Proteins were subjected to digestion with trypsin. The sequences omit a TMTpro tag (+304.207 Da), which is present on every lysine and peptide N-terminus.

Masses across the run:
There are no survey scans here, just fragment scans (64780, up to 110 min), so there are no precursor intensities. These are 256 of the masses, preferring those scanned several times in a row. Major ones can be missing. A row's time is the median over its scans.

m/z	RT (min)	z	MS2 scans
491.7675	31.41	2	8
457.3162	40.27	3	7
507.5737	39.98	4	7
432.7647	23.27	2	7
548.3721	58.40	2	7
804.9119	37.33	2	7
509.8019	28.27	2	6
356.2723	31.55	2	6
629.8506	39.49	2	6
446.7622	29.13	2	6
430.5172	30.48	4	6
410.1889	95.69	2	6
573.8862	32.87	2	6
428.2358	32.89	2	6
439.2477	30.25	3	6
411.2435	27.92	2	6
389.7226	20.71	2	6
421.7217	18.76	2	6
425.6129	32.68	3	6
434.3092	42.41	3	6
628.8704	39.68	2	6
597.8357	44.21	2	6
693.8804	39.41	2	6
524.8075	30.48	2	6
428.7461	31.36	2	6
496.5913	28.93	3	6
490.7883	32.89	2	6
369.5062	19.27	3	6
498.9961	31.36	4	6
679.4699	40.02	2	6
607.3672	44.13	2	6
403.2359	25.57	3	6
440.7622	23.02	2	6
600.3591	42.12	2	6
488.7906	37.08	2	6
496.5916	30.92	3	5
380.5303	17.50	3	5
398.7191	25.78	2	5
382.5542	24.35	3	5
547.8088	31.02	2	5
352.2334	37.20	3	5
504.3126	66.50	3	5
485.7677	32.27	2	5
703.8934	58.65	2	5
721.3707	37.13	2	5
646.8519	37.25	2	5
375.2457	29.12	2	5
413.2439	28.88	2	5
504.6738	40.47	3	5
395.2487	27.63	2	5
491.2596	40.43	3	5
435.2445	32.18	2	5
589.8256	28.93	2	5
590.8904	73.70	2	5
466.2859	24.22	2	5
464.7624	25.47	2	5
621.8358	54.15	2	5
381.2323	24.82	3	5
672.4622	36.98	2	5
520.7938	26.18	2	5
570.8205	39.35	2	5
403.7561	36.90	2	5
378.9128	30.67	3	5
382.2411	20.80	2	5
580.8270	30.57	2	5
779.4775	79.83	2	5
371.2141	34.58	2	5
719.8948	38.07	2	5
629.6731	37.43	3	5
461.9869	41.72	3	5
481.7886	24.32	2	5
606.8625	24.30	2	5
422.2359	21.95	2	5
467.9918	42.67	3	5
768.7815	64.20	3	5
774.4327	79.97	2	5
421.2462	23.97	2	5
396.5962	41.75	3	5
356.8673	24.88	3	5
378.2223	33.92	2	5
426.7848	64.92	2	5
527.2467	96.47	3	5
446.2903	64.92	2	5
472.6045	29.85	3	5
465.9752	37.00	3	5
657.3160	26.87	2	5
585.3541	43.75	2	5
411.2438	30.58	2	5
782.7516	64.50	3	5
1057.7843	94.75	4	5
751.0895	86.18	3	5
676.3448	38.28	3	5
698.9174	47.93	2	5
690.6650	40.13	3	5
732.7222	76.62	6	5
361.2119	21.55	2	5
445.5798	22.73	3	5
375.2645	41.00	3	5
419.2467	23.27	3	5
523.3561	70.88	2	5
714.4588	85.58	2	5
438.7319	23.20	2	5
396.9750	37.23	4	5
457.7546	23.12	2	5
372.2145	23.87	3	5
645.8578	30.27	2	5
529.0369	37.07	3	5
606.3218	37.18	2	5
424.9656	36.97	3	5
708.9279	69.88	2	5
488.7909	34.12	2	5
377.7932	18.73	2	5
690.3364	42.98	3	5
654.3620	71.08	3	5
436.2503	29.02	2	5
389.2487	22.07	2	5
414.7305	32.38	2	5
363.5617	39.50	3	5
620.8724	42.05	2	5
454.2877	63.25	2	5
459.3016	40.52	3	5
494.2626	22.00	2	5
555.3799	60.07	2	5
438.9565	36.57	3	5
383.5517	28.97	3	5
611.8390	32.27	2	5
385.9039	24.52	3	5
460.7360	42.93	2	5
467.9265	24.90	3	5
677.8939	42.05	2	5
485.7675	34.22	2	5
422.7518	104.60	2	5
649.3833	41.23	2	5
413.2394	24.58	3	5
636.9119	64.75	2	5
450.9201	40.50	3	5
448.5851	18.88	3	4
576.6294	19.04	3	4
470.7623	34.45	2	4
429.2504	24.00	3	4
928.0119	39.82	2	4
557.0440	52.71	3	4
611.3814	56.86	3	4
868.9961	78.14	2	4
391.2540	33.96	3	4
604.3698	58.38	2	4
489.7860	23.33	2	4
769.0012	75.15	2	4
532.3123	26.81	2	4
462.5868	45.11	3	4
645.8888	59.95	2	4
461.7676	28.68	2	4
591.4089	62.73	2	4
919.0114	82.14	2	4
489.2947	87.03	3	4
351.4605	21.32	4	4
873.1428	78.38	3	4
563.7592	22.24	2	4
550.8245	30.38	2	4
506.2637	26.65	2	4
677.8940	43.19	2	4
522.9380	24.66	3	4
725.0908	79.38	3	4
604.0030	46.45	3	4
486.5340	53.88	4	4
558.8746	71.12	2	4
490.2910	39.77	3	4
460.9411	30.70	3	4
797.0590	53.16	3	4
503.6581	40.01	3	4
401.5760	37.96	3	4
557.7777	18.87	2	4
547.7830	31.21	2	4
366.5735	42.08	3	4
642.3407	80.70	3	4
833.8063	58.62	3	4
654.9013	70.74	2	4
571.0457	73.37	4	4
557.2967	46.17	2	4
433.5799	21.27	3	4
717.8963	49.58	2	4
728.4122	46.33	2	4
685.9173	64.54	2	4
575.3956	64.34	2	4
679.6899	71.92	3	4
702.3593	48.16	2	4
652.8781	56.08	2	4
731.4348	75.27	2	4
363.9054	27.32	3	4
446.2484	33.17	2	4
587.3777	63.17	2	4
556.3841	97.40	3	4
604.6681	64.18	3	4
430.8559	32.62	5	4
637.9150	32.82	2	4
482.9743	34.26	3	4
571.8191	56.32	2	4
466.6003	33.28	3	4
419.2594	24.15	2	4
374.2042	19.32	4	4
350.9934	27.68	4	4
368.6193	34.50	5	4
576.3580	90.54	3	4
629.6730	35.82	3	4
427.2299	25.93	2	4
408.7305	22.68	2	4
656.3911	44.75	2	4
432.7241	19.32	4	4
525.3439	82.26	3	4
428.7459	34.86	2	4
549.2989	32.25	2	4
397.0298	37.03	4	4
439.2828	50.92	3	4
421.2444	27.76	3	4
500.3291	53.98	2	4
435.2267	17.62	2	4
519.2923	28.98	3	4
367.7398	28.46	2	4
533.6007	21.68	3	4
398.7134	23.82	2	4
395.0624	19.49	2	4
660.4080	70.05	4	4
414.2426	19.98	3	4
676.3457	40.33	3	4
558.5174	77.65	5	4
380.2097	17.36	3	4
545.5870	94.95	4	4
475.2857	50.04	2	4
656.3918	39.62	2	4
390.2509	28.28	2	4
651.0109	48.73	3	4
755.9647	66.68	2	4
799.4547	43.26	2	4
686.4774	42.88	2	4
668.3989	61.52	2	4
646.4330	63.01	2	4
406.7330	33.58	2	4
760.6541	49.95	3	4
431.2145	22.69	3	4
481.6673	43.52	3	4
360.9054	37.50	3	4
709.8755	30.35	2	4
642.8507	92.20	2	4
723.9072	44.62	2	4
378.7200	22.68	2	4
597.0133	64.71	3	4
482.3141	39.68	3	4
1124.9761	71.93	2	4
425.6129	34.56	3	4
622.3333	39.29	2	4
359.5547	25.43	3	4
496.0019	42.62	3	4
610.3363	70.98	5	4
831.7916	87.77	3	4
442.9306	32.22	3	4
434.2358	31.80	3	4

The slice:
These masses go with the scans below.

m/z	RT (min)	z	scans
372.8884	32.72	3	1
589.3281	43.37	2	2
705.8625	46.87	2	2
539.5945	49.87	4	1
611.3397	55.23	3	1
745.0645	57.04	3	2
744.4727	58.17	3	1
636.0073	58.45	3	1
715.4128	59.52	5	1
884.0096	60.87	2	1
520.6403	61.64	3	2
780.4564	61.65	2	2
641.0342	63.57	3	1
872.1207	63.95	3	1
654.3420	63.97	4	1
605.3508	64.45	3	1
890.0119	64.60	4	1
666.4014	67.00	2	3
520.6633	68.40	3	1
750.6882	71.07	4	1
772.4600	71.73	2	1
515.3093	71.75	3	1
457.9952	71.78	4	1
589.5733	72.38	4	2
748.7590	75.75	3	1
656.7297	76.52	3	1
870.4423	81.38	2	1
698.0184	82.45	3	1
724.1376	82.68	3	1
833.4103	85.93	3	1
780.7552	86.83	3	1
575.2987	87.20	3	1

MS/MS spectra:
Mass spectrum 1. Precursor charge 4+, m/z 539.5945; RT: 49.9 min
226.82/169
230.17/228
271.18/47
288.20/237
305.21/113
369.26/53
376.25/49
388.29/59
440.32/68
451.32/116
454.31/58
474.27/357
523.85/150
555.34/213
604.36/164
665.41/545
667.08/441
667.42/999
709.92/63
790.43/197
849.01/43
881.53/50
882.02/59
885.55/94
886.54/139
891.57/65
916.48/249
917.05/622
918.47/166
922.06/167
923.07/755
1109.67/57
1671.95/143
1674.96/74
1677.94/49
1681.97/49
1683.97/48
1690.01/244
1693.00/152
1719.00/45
Fragment annotation:
| m/z | ion |
|---|---|
| 305.21 | tag ion |
| 369.26 | b1 2+ |
| 451.32 | y1 |
| 454.31 | b3 2+ |
| 523.85 | y3 2+ |
| 555.34 | b5 2+ |
| 709.92 | y7 2+ |
| 1109.67 | b5 |
First choice: KGLSDYKK
Confidence: 90%

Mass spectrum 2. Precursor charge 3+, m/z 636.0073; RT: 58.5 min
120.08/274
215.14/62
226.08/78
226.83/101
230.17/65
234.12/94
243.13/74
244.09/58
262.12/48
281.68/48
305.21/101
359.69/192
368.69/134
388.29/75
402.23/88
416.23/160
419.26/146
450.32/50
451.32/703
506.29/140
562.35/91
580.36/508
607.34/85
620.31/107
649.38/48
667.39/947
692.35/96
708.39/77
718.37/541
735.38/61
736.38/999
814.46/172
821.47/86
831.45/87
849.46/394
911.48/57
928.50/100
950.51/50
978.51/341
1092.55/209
Fragment annotation:
| m/z | ion |
|---|---|
| 120.08 | F immonium |
| 215.14 | int. TL |
| 226.08 | int. EN-H2O |
| 234.12 | int. NF-CO |
| 243.13 | int. LE |
| 244.09 | int. EN |
| 262.12 | int. NF |
| 281.68 | y2-H2O 2+ |
| 305.21 | tag ion |
| 419.26 | b1 |
| 451.32 | y1 |
| 506.29 | b2 |
| 562.35 | y2-H2O |
| 580.36 | y2 |
| 607.34 | a3 |
| 649.38 | y3-H2O |
| 667.39 | y3 |
| 692.35 | y9-NH3 2+ |
| 708.39 | a4 |
| 718.37 | b4-H2O |
| 735.38 | y10-H2O 2+ |
| 736.38 | b4 |
| 814.46 | y4 |
| 821.47 | a5 |
| 831.45 | b5-H2O |
| 849.46 | b5 |
| 911.48 | y5-NH3 |
| 928.50 | y5 |
| 950.51 | a6 |
| 978.51 | b6 |
| 1092.55 | b7 |
First choice: NSETLENFSEK
Confidence: 99%

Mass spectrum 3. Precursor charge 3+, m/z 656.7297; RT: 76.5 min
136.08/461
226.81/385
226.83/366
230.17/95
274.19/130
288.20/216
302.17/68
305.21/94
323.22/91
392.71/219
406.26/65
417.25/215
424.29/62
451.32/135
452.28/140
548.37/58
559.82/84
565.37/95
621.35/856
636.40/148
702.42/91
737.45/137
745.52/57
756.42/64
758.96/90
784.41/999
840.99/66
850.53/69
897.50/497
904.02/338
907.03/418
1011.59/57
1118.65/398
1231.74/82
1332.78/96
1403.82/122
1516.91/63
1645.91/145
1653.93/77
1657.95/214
Fragment annotation:
| m/z | ion |
|---|---|
| 288.20 | y2 |
| 305.21 | tag ion |
| 417.25 | y3 |
| 424.29 | a1 |
| 452.28 | b1 |
| 559.82 | y7 2+ |
| 565.37 | b2 |
| 636.40 | b3 |
| 702.42 | y10 2+ |
| 737.45 | b4 |
| 758.96 | y11 2+ |
| 840.99 | b10 2+ |
| 850.53 | b5 |
| 1118.65 | y7 |
| 1231.74 | y8 |
| 1332.78 | y9 |
| 1403.82 | y10 |
| 1516.91 | y11 |
First choice: FLATLPGKDQ[Deamidated]LR
Confidence: 99%

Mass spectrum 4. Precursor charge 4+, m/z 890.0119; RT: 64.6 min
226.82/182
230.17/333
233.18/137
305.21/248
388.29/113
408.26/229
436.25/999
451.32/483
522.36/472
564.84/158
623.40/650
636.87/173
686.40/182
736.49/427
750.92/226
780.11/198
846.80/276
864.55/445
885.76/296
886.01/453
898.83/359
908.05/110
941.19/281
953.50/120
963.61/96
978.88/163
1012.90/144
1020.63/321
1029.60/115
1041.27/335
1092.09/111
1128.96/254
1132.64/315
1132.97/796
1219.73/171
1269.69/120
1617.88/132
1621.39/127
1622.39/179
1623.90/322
Fragment annotation:
| m/z | ion |
|---|---|
| 305.21 | tag ion |
| 408.26 | a1 |
| 436.25 | b1 |
| 451.32 | y1 |
| 522.36 | y2 |
| 564.84 | b4 2+ |
| 623.40 | y3 |
| 636.87 | b6 2+ |
| 686.40 | b7 2+ |
| 736.49 | y4 |
| 750.92 | b8 2+ |
| 780.11 | b13 3+ |
| 864.55 | y5 |
| 885.76 | precursor-NH3 4+ |
| 886.01 | precursor-NH3 4+ isotope |
| 908.05 | y11 2+ |
| 941.19 | b18 3+ |
| 953.50 | b12 2+ |
| 963.61 | y6 |
| 978.88 | b19 3+ |
| 1020.63 | y7 |
| 1041.27 | y21 3+ |
| 1219.73 | y9 |
First choice: MPYKGSVENGAYKAQGVQLTAK
Confidence: 99%

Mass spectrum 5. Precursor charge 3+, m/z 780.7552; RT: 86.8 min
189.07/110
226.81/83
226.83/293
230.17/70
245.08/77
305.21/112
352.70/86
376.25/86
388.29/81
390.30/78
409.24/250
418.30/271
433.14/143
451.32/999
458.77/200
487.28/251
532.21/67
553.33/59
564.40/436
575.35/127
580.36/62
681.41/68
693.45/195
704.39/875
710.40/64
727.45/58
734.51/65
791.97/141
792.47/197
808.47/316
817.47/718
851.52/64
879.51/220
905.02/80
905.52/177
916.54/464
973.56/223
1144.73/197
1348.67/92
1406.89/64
Fragment annotation:
| m/z | ion |
|---|---|
| 189.07 | int. GM |
| 245.08 | int. ED |
| 305.21 | tag ion |
| 376.25 | b1 |
| 433.14 | int. GMED |
| 451.32 | y1 |
| 564.40 | y2 |
| 575.35 | b4 |
| 693.45 | y3 |
| 704.39 | b5 |
| 808.47 | y4 |
| 817.47 | b6 |
| 879.51 | y5 |
| 916.54 | b7 |
| 973.56 | b8 |
| 1348.67 | b11 |
First choice: AAGAELVGMEDLADQ[Deamidated]IK
Confidence: 99%

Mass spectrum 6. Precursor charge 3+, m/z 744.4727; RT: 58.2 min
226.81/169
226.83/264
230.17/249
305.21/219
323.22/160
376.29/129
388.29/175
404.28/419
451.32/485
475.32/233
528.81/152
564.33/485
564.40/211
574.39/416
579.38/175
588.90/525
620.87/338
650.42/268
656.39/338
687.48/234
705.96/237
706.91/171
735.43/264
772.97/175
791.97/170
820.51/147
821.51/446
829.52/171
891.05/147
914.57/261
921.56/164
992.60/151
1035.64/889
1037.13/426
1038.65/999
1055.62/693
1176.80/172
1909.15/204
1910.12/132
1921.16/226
Fragment annotation:
| m/z | ion |
|---|---|
| 305.21 | tag ion |
| 376.29 | a1 |
| 404.28 | b1 |
| 451.32 | y1 |
| 475.32 | b2 |
| 564.40 | y2 |
| 574.39 | b3 |
| 588.90 | b6 2+ |
| 687.48 | b4 |
| 705.96 | b8 2+ |
| 772.97 | y9 2+ |
| 820.51 | y10-H2O 2+ |
| 821.51 | y5 |
| 829.52 | y10 2+ |
| 891.05 | b12 2+ |
| 914.57 | y12 2+ |
| 1055.62 | y7 |
| 1176.80 | b6 |
First choice: VAVIGKPHGAELK
Confidence: 99%

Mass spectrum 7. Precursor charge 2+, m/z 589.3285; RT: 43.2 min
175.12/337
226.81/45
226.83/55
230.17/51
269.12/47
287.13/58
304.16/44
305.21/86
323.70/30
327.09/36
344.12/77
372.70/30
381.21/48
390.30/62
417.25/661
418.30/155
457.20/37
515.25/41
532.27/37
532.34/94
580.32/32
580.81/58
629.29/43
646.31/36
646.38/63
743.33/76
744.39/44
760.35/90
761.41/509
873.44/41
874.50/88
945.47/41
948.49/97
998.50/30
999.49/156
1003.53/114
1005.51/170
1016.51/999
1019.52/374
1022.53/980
Fragment annotation:
| m/z | ion |
|---|---|
| 175.12 | y1 |
| 287.13 | y2-NH3 |
| 304.16 | y2 |
| 305.21 | tag ion |
| 344.12 | int. NND |
| 390.30 | a1 |
| 417.25 | y3 |
| 418.30 | b1 |
| 457.20 | int. NNDL |
| 515.25 | y4-NH3 |
| 532.27 | y4 |
| 532.34 | b2 |
| 580.32 | precursor-H2O 2+ |
| 580.81 | precursor-NH3 2+ |
| 629.29 | y5-NH3 |
| 646.31 | y5 |
| 646.38 | b3 |
| 743.33 | y6-NH3 |
| 744.39 | b4-NH3 |
| 760.35 | y6 |
| 761.41 | b4 |
| 874.50 | b5 |
| 1003.53 | b6 |
First choice: INNDLER
Confidence: 99%

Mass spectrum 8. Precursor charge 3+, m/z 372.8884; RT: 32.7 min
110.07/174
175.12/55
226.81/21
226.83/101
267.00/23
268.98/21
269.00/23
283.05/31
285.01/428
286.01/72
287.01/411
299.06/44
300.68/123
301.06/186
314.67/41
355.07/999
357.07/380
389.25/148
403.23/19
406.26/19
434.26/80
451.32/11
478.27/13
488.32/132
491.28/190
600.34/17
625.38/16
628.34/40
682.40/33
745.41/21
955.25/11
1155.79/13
Fragment annotation:
| m/z | ion |
|---|---|
| 110.07 | H immonium |
| 175.12 | y1 |
| 314.67 | b3 2+ |
| 389.25 | y3 |
| 406.26 | a1 |
| 434.26 | b1 |
| 488.32 | y4 |
| 491.28 | b2 |
| 600.34 | a3 |
| 625.38 | y5 |
| 628.34 | b3 |
| 682.40 | y6 |
First choice: EGHVTLR with an M+1 precursor
Confidence: 99%

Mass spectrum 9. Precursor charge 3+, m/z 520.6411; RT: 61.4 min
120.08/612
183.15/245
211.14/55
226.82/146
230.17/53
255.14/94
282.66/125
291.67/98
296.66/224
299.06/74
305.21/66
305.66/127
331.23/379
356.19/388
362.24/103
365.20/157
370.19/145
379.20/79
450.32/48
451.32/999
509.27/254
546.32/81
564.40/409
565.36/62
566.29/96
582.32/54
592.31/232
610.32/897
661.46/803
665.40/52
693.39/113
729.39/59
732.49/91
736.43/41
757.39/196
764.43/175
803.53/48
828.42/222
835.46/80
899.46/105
Fragment annotation:
| m/z | ion |
|---|---|
| 120.08 | F immonium |
| 183.15 | int. PI-CO |
| 211.14 | int. PI |
| 305.21 | tag ion |
| 331.23 | y3 2+ |
| 362.24 | b1 |
| 451.32 | y1 |
| 509.27 | b2 |
| 546.32 | b3-CH4SO |
| 564.40 | y2 |
| 582.32 | a3 |
| 592.31 | b3-H2O |
| 610.32 | b3 |
| 661.46 | y3 |
| 693.39 | b4-CH4SO |
| 729.39 | a4 |
| 732.49 | y4 |
| 757.39 | b4 |
| 764.43 | b5-CH4SO |
| 803.53 | y5 |
| 828.42 | b5 |
| 835.46 | b6-CH4SO |
| 899.46 | b6 |
First choice: GM[Oxidation]TFAAPIK
Confidence: 99%

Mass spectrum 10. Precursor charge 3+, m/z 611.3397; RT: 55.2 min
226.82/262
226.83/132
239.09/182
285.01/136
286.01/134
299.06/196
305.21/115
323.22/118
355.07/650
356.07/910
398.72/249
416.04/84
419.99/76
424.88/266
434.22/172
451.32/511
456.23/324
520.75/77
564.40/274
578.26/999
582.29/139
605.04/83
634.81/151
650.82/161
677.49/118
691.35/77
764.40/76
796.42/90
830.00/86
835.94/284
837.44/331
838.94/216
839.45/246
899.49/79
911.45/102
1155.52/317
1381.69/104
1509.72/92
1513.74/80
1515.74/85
Fragment annotation:
| m/z | ion |
|---|---|
| 305.21 | tag ion |
| 398.72 | b4 2+ |
| 451.32 | y1 |
| 456.23 | b5 2+ |
| 520.75 | b6 2+ |
| 564.40 | y2 |
| 578.26 | b7 2+ |
| 634.81 | b8 2+ |
| 677.49 | y3 |
| 691.35 | b9 2+ |
| 796.42 | b4 |
| 911.45 | b5 |
| 1155.52 | b7 |
| 1381.69 | b9 |
First choice: RGYDDEDILK
Confidence: 99%

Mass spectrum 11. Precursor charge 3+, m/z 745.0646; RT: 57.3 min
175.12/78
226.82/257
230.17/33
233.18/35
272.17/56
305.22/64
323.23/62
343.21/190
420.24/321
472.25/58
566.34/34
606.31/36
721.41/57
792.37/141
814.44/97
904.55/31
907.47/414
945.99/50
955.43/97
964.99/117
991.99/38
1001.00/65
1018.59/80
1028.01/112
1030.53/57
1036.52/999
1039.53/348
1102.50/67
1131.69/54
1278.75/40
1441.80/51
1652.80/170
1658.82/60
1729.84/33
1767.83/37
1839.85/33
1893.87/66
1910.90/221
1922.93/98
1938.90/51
Fragment annotation:
| m/z | ion |
|---|---|
| 175.12 | y1 |
| 305.22 | tag ion |
| 343.21 | y3 |
| 420.24 | b1 |
| 472.25 | y4 |
| 566.34 | y7 2+ |
| 606.31 | b3 |
| 721.41 | y9 2+ |
| 792.37 | b5 |
| 814.44 | y11 2+ |
| 904.55 | y5 |
| 907.47 | y13 2+ |
| 945.99 | b11 2+ |
| 955.43 | b6 |
| 1018.59 | y6 |
| 1102.50 | b7 |
| 1131.69 | y7 |
| 1278.75 | y8 |
| 1441.80 | y9 |
First choice: N[Deamidated]GEGEYFINKEPAR
Confidence: 99%

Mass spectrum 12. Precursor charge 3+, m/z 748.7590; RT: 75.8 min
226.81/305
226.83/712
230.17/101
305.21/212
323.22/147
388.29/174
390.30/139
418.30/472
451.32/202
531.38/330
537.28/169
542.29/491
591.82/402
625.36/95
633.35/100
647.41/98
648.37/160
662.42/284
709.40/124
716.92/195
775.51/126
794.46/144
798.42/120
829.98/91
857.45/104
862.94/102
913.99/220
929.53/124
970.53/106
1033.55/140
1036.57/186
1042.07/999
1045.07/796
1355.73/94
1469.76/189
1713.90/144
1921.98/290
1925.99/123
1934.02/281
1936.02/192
Fragment annotation:
| m/z | ion |
|---|---|
| 305.21 | tag ion |
| 390.30 | a1 |
| 418.30 | b1 |
| 531.38 | b2 |
| 537.28 | y4 |
| 662.42 | b3 |
| 775.51 | b4 |
| 857.45 | y11 2+ |
| 913.99 | y12 2+ |
| 1355.73 | y8 |
| 1469.76 | y9 |
| 1713.90 | y11 |
First choice: LLMLNQEKENFTR
Confidence: 99%

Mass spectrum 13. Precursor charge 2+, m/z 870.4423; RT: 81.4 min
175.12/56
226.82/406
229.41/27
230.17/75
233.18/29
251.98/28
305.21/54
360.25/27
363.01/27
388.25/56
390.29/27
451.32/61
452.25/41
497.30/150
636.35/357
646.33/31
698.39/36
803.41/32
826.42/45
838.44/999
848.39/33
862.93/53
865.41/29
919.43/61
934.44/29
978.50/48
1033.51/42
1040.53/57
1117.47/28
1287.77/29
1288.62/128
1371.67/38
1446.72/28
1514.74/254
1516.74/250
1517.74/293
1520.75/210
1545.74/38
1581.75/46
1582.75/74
Fragment annotation:
| m/z | ion |
|---|---|
| 175.12 | y1 |
| 305.21 | tag ion |
| 452.25 | b1 |
| 636.35 | y5 |
| 838.44 | precursor-CH4SO 2+ |
| 848.39 | y7-NH3 |
| 865.41 | y7 |
| 978.50 | y8 |
| 1040.53 | b6-CH4SO |
| 1288.62 | y10 |
First choice: M[Oxidation]YFLNDLNFSR
Confidence: 99%

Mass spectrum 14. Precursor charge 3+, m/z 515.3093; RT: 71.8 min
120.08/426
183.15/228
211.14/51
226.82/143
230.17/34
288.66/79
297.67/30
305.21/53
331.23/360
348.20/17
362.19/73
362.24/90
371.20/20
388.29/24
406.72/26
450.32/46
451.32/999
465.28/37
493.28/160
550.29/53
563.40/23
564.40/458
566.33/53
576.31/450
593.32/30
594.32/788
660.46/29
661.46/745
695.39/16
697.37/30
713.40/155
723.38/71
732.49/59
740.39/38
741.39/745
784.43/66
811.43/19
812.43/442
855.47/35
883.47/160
Against scan 9, this peptide measures about 16.00 Da lighter. The peaks in common include scan 9's b1, y1, y2, y3, y3 2+ and y4. Shifted by that mass: that scan's b2 to 493.28, b3 to 594.32, b4 to 741.39, b5 to 812.43, b6 to 883.47.
Fragment annotation:
| m/z | ion |
|---|---|
| 120.08 | F immonium |
| 183.15 | int. PI-CO |
| 211.14 | int. PI |
| 305.21 | tag ion |
| 331.23 | y3 2+ |
| 362.24 | b1 |
| 451.32 | y1 |
| 465.28 | a2 |
| 493.28 | b2 |
| 564.40 | y2 |
| 566.33 | a3 |
| 576.31 | b3-H2O |
| 594.32 | b3 |
| 661.46 | y3 |
| 713.40 | a4 |
| 723.38 | b4-H2O |
| 732.49 | y4 |
| 741.39 | b4 |
| 784.43 | a5 |
| 812.43 | b5 |
| 855.47 | a6 |
| 883.47 | b6 |
First choice: GMTFAAPIK
Confidence: 99%

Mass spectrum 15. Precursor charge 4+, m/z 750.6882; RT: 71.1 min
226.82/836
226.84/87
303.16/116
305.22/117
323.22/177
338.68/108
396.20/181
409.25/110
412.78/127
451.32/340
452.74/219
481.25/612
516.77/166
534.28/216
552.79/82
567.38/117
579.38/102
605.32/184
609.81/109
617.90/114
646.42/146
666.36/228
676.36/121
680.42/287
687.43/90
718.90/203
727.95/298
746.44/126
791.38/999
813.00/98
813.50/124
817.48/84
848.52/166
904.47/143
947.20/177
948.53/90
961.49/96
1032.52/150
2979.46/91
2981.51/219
Fragment annotation:
| m/z | ion |
|---|---|
| 305.22 | tag ion |
| 409.25 | y4 2+ |
| 412.78 | b2 2+ |
| 451.32 | y1 |
| 567.38 | b5 2+ |
| 579.38 | y2 |
| 617.90 | b6 2+ |
| 646.42 | b7 2+ |
| 680.42 | y3 |
| 727.95 | b8 2+ |
| 746.44 | precursor-NH3 4+ |
| 813.00 | b10 2+ |
| 813.50 | b10 2+ isotope |
| 817.48 | y4 |
| 848.52 | b11 2+ |
First choice: SKPVLTGYIGAIDSTAHTQK
Confidence: 99%
Apparently also in the isolation window: NDAADLGAAGGMGGMGGM[Oxidation]GGMM [z=3] - b2 534.28, b3 605.32, b4 676.36, b5 791.38, b6 904.47, b7 961.49, b8 1032.52

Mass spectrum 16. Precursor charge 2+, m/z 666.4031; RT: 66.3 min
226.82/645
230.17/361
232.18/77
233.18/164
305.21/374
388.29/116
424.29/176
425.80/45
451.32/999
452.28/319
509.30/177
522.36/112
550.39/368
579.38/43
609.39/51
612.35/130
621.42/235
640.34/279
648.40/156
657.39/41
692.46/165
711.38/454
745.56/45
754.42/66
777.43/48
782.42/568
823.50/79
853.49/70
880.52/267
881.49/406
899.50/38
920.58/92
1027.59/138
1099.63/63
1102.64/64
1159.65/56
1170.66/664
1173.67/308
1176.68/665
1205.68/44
Fragment annotation:
| m/z | ion |
|---|---|
| 305.21 | tag ion |
| 424.29 | a1 |
| 451.32 | y1 |
| 452.28 | b1 |
| 509.30 | b2 |
| 550.39 | y2 |
| 612.35 | a3 |
| 621.42 | y3 |
| 640.34 | b3 |
| 657.39 | precursor-H2O 2+ |
| 692.46 | y4 |
| 711.38 | b4 |
| 754.42 | a5 |
| 782.42 | b5 |
| 823.50 | y5 |
| 853.49 | a6 |
| 880.52 | y6 |
| 881.49 | b6 |
First choice: FGMAAVK
Confidence: 99%

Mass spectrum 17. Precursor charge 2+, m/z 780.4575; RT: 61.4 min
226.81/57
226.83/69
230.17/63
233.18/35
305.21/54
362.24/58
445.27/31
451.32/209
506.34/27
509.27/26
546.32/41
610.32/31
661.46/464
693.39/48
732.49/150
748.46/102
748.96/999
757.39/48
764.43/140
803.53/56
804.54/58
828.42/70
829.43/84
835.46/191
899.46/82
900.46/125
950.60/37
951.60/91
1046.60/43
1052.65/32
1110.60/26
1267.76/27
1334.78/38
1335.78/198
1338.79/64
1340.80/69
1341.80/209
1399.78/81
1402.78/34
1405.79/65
Same neutral mass as scan 9, at another charge and at about the same time. Shared peaks include scan 9's b3, b4, b5, b6, y1, y3, y4 and y5.
Fragment annotation:
| m/z | ion |
|---|---|
| 305.21 | tag ion |
| 362.24 | b1 |
| 445.27 | b2-CH4SO |
| 451.32 | y1 |
| 509.27 | b2 |
| 546.32 | b3-CH4SO |
| 610.32 | b3 |
| 661.46 | y3 |
| 693.39 | b4-CH4SO |
| 732.49 | y4 |
| 748.46 | precursor-CH4SO 2+ |
| 757.39 | b4 |
| 764.43 | b5-CH4SO |
| 803.53 | y5 |
| 804.54 | y5 isotope |
| 828.42 | b5 |
| 835.46 | b6-CH4SO |
| 899.46 | b6 |
| 950.60 | y6 |
First choice: GM[Oxidation]TFAAPIK
Confidence: 99%

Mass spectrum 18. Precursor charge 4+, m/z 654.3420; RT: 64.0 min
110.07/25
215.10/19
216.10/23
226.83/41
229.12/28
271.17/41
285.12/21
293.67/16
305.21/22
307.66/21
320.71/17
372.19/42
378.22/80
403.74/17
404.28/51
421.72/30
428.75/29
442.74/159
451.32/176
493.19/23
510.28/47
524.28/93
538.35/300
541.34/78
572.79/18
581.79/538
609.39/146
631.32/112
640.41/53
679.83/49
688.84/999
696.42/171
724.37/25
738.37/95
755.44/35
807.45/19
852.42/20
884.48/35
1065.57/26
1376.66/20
Fragment annotation:
| m/z | ion |
|---|---|
| 110.07 | H immonium |
| 215.10 | int. VD |
| 216.10 | int. SQ |
| 229.12 | int. ID |
| 271.17 | b2 2+ |
| 305.21 | tag ion |
| 320.71 | b3 2+ |
| 378.22 | b4 2+ |
| 403.74 | y5-H2O 2+ |
| 404.28 | b1 |
| 442.74 | b5 2+ |
| 451.32 | y1 |
| 493.19 | int. YDVD |
| 524.28 | b6 2+ |
| 538.35 | y2 |
| 541.34 | b2 |
| 572.79 | b7-H2O 2+ |
| 581.79 | b7 2+ |
| 609.39 | y3 |
| 631.32 | b8 2+ |
| 640.41 | b3 |
| 679.83 | b9-H2O 2+ |
| 688.84 | b9 2+ |
| 696.42 | y4 |
| 738.37 | b10 2+ |
| 755.44 | b4 |
| 807.45 | y5-NH3 |
| 852.42 | b12 2+ |
| 884.48 | b5 |
| 1376.66 | b9 |
First choice: VHVDEYDVDVIDSQSASK
Confidence: 99%

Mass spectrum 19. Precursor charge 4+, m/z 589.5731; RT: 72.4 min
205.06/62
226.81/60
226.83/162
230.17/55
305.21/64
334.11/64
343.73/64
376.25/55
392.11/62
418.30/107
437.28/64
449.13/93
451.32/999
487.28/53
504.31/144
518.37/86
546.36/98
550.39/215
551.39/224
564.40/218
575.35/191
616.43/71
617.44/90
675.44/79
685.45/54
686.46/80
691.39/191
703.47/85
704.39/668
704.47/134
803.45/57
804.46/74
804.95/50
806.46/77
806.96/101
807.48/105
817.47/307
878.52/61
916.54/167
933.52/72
Compared with scan 5, the neutral mass is about 15.02 Da heavier. Recurring here: that scan's b1, b4, b5, b6, b7, y1 and y2.
Fragment annotation:
| m/z | ion |
|---|---|
| 205.06 | int. GM[Oxidation] |
| 305.21 | tag ion |
| 334.11 | int. GM[Oxidation]E |
| 376.25 | b1 |
| 392.11 | int. M[Oxidation]ED |
| 449.13 | int. GM[Oxidation]ED |
| 451.32 | y1 |
| 504.31 | b3 |
| 564.40 | y2 |
| 575.35 | b4 |
| 675.44 | y3-NH3 |
| 704.39 | b5 |
| 817.47 | b6 |
| 878.52 | y5 |
| 916.54 | b7 |
First choice: AAGAELVGM[Oxidation]EDLADQIK
Confidence: 99%

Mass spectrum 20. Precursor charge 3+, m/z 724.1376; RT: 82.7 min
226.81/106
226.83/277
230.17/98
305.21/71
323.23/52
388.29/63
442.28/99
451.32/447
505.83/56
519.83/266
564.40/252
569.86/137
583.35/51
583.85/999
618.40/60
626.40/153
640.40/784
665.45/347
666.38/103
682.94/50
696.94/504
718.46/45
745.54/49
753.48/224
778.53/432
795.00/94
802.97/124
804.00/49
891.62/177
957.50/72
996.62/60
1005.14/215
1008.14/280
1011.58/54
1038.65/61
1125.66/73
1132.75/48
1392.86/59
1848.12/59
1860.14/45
Fragment annotation:
| m/z | ion |
|---|---|
| 305.21 | tag ion |
| 451.32 | y1 |
| 519.83 | b4 2+ |
| 564.40 | y2 |
| 583.85 | b5 2+ |
| 640.40 | b6 2+ |
| 665.45 | y3 |
| 696.94 | b7 2+ |
| 718.46 | precursor-NH3 3+ |
| 753.48 | b8 2+ |
| 778.53 | y4 |
| 795.00 | b9-H2O 2+ |
| 804.00 | b9 2+ |
| 891.62 | y5 |
| 1038.65 | b4 |
| 1132.75 | y7 |
| 1392.86 | b7 |
First choice: KTAEQIILTLK
Confidence: 99%

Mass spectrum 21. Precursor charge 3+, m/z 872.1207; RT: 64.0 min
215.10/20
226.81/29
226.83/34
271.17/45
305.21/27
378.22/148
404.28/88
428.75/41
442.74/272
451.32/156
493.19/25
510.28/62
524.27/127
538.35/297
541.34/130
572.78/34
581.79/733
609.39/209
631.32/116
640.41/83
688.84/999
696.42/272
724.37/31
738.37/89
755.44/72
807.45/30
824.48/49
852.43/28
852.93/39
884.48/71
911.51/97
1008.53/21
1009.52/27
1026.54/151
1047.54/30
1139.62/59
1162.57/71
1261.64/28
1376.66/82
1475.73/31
The same neutral mass as scan 18, in a different charge state and at about the same time. Shared peaks include scan 18's b9, b9 2+, b10 2+, b12 2+, y1, y2, y3 and y4.
Fragment annotation:
| m/z | ion |
|---|---|
| 215.10 | int. VD |
| 271.17 | b2 2+ |
| 305.21 | tag ion |
| 378.22 | b4 2+ |
| 404.28 | b1 |
| 442.74 | b5 2+ |
| 451.32 | y1 |
| 493.19 | int. YDVD |
| 524.27 | b6 2+ |
| 538.35 | y2 |
| 541.34 | b2 |
| 572.78 | b7-H2O 2+ |
| 581.79 | b7 2+ |
| 609.39 | y3 |
| 631.32 | b8 2+ |
| 640.41 | b3 |
| 688.84 | b9 2+ |
| 696.42 | y4 |
| 738.37 | b10 2+ |
| 755.44 | b4 |
| 807.45 | y5-NH3 |
| 824.48 | y5 |
| 852.43 | b12 2+ |
| 852.93 | b12 2+ isotope |
| 884.48 | b5 |
| 911.51 | y6 |
| 1008.53 | y7-H2O |
| 1026.54 | y7 |
| 1047.54 | b6 |
| 1139.62 | y8 |
| 1162.57 | b7 |
| 1261.64 | b8 |
| 1376.66 | b9 |
| 1475.73 | b10 |
First choice: VHVDEYDVDVIDSQSASK
Confidence: 99%

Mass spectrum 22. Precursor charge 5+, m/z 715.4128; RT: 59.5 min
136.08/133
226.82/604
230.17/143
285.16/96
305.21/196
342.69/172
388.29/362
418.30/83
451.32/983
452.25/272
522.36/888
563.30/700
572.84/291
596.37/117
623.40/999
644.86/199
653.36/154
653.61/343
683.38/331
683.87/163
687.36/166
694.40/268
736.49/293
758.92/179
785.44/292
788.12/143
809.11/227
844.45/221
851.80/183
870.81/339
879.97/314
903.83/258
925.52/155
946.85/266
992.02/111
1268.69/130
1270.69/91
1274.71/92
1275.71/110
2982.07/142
Compared with scan 4, the neutral mass is about 16.01 Da heavier. Shared peaks include that scan's y1, y2, y3 and y4. Shifted by that mass, divided by the ion's charge: that scan's b4 2+ to 572.84, b6 2+ to 644.86, b7 2+ to 694.40, b8 2+ to 758.92, b13 3+ to 785.44.
Fragment annotation:
| m/z | ion |
|---|---|
| 136.08 | Y immonium |
| 285.16 | int. QGV |
| 305.21 | tag ion |
| 451.32 | y1 |
| 452.25 | b1 |
| 522.36 | y2 |
| 572.84 | b4 2+ |
| 596.37 | int. YK |
| 623.40 | y3 |
| 644.86 | b6 2+ |
| 694.40 | b7 2+ |
| 736.49 | y4 |
| 758.92 | b8 2+ |
| 785.44 | b13 3+ |
| 809.11 | b14 3+ |
| 844.45 | b10 2+ |
| 851.80 | b15 3+ |
| 870.81 | b16 3+ |
| 879.97 | b11 2+ |
| 903.83 | b17 3+ |
| 1268.69 | b15-NH3 2+ |
First choice: M[Oxidation]PYKGSVENGAYKAQGVQLTAK
Confidence: 99%

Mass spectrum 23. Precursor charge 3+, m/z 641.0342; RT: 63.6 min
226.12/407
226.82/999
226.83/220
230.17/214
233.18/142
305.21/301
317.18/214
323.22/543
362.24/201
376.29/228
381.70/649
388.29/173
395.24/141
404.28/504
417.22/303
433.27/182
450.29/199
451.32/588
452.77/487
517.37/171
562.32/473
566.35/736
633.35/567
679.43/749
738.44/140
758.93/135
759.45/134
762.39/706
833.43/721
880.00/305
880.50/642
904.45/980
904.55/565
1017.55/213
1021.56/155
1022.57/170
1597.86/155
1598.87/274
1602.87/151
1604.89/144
Fragment annotation:
| m/z | ion |
|---|---|
| 226.12 | int. PQ |
| 305.21 | tag ion |
| 362.24 | b1 |
| 395.24 | y4-H2O 2+ |
| 433.27 | b2 |
| 451.32 | y1 |
| 452.77 | y5 2+ |
| 562.32 | b3 |
| 566.35 | y2 |
| 633.35 | b4 |
| 679.43 | y3 |
| 762.39 | b5 |
| 833.43 | b6 |
| 904.55 | y5 |
| 1017.55 | b8 |
First choice: GAEAEAAIPQIDK
Confidence: 99%

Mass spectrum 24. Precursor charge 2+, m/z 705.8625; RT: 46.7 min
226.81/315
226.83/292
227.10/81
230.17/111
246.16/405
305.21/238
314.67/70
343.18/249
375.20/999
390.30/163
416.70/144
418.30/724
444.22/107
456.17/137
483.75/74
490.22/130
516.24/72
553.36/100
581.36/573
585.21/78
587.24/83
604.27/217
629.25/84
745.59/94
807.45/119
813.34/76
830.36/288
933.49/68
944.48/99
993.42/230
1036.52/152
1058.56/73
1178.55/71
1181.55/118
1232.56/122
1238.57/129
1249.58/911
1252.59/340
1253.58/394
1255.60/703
Fragment annotation:
| m/z | ion |
|---|---|
| 227.10 | int. PE |
| 246.16 | y2 |
| 305.21 | tag ion |
| 375.20 | y3 |
| 390.30 | a1 |
| 418.30 | b1 |
| 456.17 | int. PENN[Deamidated] |
| 490.22 | y4 |
| 553.36 | a2 |
| 581.36 | b2 |
| 585.21 | int. PENN[Deamidated]E |
| 587.24 | y5-NH3 |
| 604.27 | y5 |
| 807.45 | b4 |
| 813.34 | y7-NH3 |
| 830.36 | y7 |
| 993.42 | y8 |
| 1036.52 | b6 |
First choice: LYPENN[Deamidated]EAR
Confidence: 99%

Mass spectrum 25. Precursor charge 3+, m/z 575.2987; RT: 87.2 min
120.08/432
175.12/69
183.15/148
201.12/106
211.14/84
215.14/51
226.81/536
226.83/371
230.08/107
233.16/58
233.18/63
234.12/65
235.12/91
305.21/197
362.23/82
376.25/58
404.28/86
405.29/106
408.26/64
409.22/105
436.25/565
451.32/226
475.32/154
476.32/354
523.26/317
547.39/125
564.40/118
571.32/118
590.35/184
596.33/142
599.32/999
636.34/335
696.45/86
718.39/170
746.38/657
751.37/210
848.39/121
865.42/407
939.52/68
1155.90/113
Against scan 13, the neutral mass is about 16.00 Da lighter. The peaks in common include that scan's y1, y5 and y7. Shifted by that mass: scan 13's b1 to 436.25.
Fragment annotation:
| m/z | ion |
|---|---|
| 120.08 | F immonium |
| 175.12 | y1 |
| 230.08 | int. ND |
| 305.21 | tag ion |
| 408.26 | a1 |
| 409.22 | y3 |
| 436.25 | b1 |
| 523.26 | y4 |
| 571.32 | a2 |
| 599.32 | b2 |
| 636.34 | y5 |
| 718.39 | a3 |
| 746.38 | b3 |
| 751.37 | y6 |
| 848.39 | y7-NH3 |
| 865.42 | y7 |
First choice: MYFLNDLNFSR
Confidence: 99%

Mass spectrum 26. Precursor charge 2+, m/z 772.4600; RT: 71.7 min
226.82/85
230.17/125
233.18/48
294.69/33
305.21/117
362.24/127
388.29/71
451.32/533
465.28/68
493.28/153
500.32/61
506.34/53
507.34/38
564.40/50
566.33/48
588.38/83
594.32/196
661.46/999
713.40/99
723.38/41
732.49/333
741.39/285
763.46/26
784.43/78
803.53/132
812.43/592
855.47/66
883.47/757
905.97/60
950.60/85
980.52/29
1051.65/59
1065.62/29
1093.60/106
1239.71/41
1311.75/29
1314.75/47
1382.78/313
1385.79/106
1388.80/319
Same neutral mass as scan 14, in a different charge state and at about the same time. Recurring here: that scan's b3, b4, b5, b6, y1, y2, y3 and y4.
Fragment annotation:
| m/z | ion |
|---|---|
| 305.21 | tag ion |
| 362.24 | b1 |
| 451.32 | y1 |
| 465.28 | a2 |
| 493.28 | b2 |
| 564.40 | y2 |
| 566.33 | a3 |
| 594.32 | b3 |
| 661.46 | y3 |
| 713.40 | a4 |
| 723.38 | b4-H2O |
| 732.49 | y4 |
| 741.39 | b4 |
| 763.46 | precursor-H2O 2+ |
| 784.43 | a5 |
| 803.53 | y5 |
| 812.43 | b5 |
| 855.47 | a6 |
| 883.47 | b6 |
| 950.60 | y6 |
| 980.52 | b7 |
| 1051.65 | y7 |
| 1093.60 | b8 |
First choice: GMTFAAPIK
Confidence: 99%

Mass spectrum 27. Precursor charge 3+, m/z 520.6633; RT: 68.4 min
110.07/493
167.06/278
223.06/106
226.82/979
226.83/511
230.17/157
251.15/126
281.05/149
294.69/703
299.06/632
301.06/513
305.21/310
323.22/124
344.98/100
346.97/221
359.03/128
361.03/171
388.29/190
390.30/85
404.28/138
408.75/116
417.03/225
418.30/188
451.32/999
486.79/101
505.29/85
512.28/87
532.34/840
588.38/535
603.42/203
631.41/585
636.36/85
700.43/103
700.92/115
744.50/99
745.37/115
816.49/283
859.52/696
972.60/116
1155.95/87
Fragment annotation:
| m/z | ion |
|---|---|
| 110.07 | H immonium |
| 251.15 | int. LH |
| 294.69 | y2 2+ |
| 305.21 | tag ion |
| 390.30 | a1 |
| 408.75 | y4 2+ |
| 418.30 | b1 |
| 451.32 | y1 |
| 532.34 | b2 |
| 588.38 | y2 |
| 603.42 | a3 |
| 631.41 | b3 |
| 744.50 | b4 |
| 816.49 | y4 |
| 859.52 | b5 |
| 972.60 | b6 |
First choice: LNVIDLHK
Confidence: 99%

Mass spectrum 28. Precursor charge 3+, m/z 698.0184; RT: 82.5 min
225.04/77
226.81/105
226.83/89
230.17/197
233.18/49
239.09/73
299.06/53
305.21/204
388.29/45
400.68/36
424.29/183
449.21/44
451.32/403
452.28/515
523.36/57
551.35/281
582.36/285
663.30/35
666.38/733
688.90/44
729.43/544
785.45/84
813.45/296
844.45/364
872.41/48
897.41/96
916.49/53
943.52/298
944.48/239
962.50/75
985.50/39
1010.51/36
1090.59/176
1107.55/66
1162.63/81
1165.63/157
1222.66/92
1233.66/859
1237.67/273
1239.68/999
Fragment annotation:
| m/z | ion |
|---|---|
| 305.21 | tag ion |
| 400.68 | y6 2+ |
| 449.21 | y7 2+ |
| 663.30 | y5 |
| 872.41 | b5 |
| 897.41 | y7 |
| 985.50 | b6 |
| 1107.55 | y9 |
First choice: M[Oxidation]TDFGLPLPHMGWNR
Confidence: 90%

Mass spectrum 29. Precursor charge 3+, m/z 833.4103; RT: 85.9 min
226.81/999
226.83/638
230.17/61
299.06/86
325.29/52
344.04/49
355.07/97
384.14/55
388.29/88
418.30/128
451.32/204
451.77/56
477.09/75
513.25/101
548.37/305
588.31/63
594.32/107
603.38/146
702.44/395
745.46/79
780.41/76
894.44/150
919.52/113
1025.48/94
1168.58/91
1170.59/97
Fragment annotation:
| m/z | ion |
|---|---|
| 451.32 | y1 |
| 548.37 | y2 |
| 594.32 | b3 |
| 780.41 | b4 |
| 894.44 | b5 |
| 919.52 | y7 |
| 1025.48 | b6 |
First choice: SMAWNMMYM[Oxidation]LGGGAEPK
Confidence: 50%
Not ruled out: SMAWNMM[Oxidation]YMLGGGAEPK (40%)
These differ only in where the modification sits.

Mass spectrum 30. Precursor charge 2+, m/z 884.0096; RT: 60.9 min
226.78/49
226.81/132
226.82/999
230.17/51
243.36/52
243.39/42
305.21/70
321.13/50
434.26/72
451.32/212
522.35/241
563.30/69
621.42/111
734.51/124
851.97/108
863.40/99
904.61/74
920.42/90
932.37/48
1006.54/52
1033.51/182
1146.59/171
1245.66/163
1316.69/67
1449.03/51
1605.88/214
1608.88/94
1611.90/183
Fragment annotation:
| m/z | ion |
|---|---|
| 305.21 | tag ion |
| 434.26 | b1 |
| 451.32 | y1 |
| 522.35 | y2 |
| 563.30 | b2 |
| 621.42 | y3 |
| 734.51 | y4 |
| 863.40 | b5 |
| 904.61 | y6 |
| 920.42 | b6 |
| 1033.51 | b7 |
| 1146.59 | b8 |
| 1245.66 | b9 |
| 1316.69 | b10 |
First choice: EEGNEGILVAK
Confidence: 99%

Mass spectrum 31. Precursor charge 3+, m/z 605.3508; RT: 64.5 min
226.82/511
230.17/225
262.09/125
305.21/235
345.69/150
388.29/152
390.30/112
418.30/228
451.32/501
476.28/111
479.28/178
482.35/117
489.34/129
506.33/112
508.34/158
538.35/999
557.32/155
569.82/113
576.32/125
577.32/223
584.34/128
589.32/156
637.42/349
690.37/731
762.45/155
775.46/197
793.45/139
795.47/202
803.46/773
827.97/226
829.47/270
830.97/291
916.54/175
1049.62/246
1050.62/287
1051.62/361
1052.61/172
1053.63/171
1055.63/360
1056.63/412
Fragment annotation:
| m/z | ion |
|---|---|
| 305.21 | tag ion |
| 451.32 | y1 |
| 479.28 | b2 |
| 538.35 | y2 |
| 637.42 | y3 |
| 690.37 | b5 |
| 775.46 | a6 |
| 803.46 | b6 |
| 916.54 | b7 |
First choice: SSPGGLLNM[Oxidation]VSK
Confidence: 99%

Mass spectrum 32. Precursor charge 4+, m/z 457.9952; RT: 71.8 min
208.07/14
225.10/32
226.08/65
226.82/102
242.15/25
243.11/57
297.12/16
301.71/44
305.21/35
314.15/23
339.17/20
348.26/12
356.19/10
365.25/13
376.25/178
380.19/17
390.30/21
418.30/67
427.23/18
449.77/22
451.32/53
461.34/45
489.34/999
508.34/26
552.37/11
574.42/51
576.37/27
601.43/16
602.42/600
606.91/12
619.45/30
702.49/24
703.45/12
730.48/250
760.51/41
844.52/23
Fragment annotation: no assignments
First choice: no confident match

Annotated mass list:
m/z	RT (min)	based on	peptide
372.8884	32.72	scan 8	EGHVTLR with an M+1 precursor
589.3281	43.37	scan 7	INNDLER
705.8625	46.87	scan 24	LYPENN[Deamidated]EAR
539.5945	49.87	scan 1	KGLSDYKK
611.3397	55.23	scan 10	RGYDDEDILK
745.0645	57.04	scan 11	N[Deamidated]GEGEYFINKEPAR
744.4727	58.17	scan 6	VAVIGKPHGAELK
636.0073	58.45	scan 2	NSETLENFSEK
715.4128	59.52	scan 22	M[Oxidation]PYKGSVENGAYKAQGVQLTAK
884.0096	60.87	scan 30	EEGNEGILVAK
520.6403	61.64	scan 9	GM[Oxidation]TFAAPIK
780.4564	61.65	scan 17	GM[Oxidation]TFAAPIK
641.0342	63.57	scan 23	GAEAEAAIPQIDK
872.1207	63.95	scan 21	VHVDEYDVDVIDSQSASK
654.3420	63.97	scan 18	VHVDEYDVDVIDSQSASK
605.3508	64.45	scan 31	SSPGGLLNM[Oxidation]VSK
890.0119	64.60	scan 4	MPYKGSVENGAYKAQGVQLTAK
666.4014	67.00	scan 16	FGMAAVK
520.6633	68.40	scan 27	LNVIDLHK
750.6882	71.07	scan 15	SKPVLTGYIGAIDSTAHTQK
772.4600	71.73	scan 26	GMTFAAPIK
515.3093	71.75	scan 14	GMTFAAPIK
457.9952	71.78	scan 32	no label
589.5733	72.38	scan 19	AAGAELVGM[Oxidation]EDLADQIK
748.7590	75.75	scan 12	LLMLNQEKENFTR
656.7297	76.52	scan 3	FLATLPGKDQ[Deamidated]LR
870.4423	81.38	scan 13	M[Oxidation]YFLNDLNFSR
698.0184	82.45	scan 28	M[Oxidation]TDFGLPLPHMGWNR
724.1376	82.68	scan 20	KTAEQIILTLK
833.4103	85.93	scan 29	SMAWNMMYM[Oxidation]LGGGAEPK (site uncertain)
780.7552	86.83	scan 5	AAGAELVGMEDLADQ[Deamidated]IK
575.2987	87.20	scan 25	MYFLNDLNFSR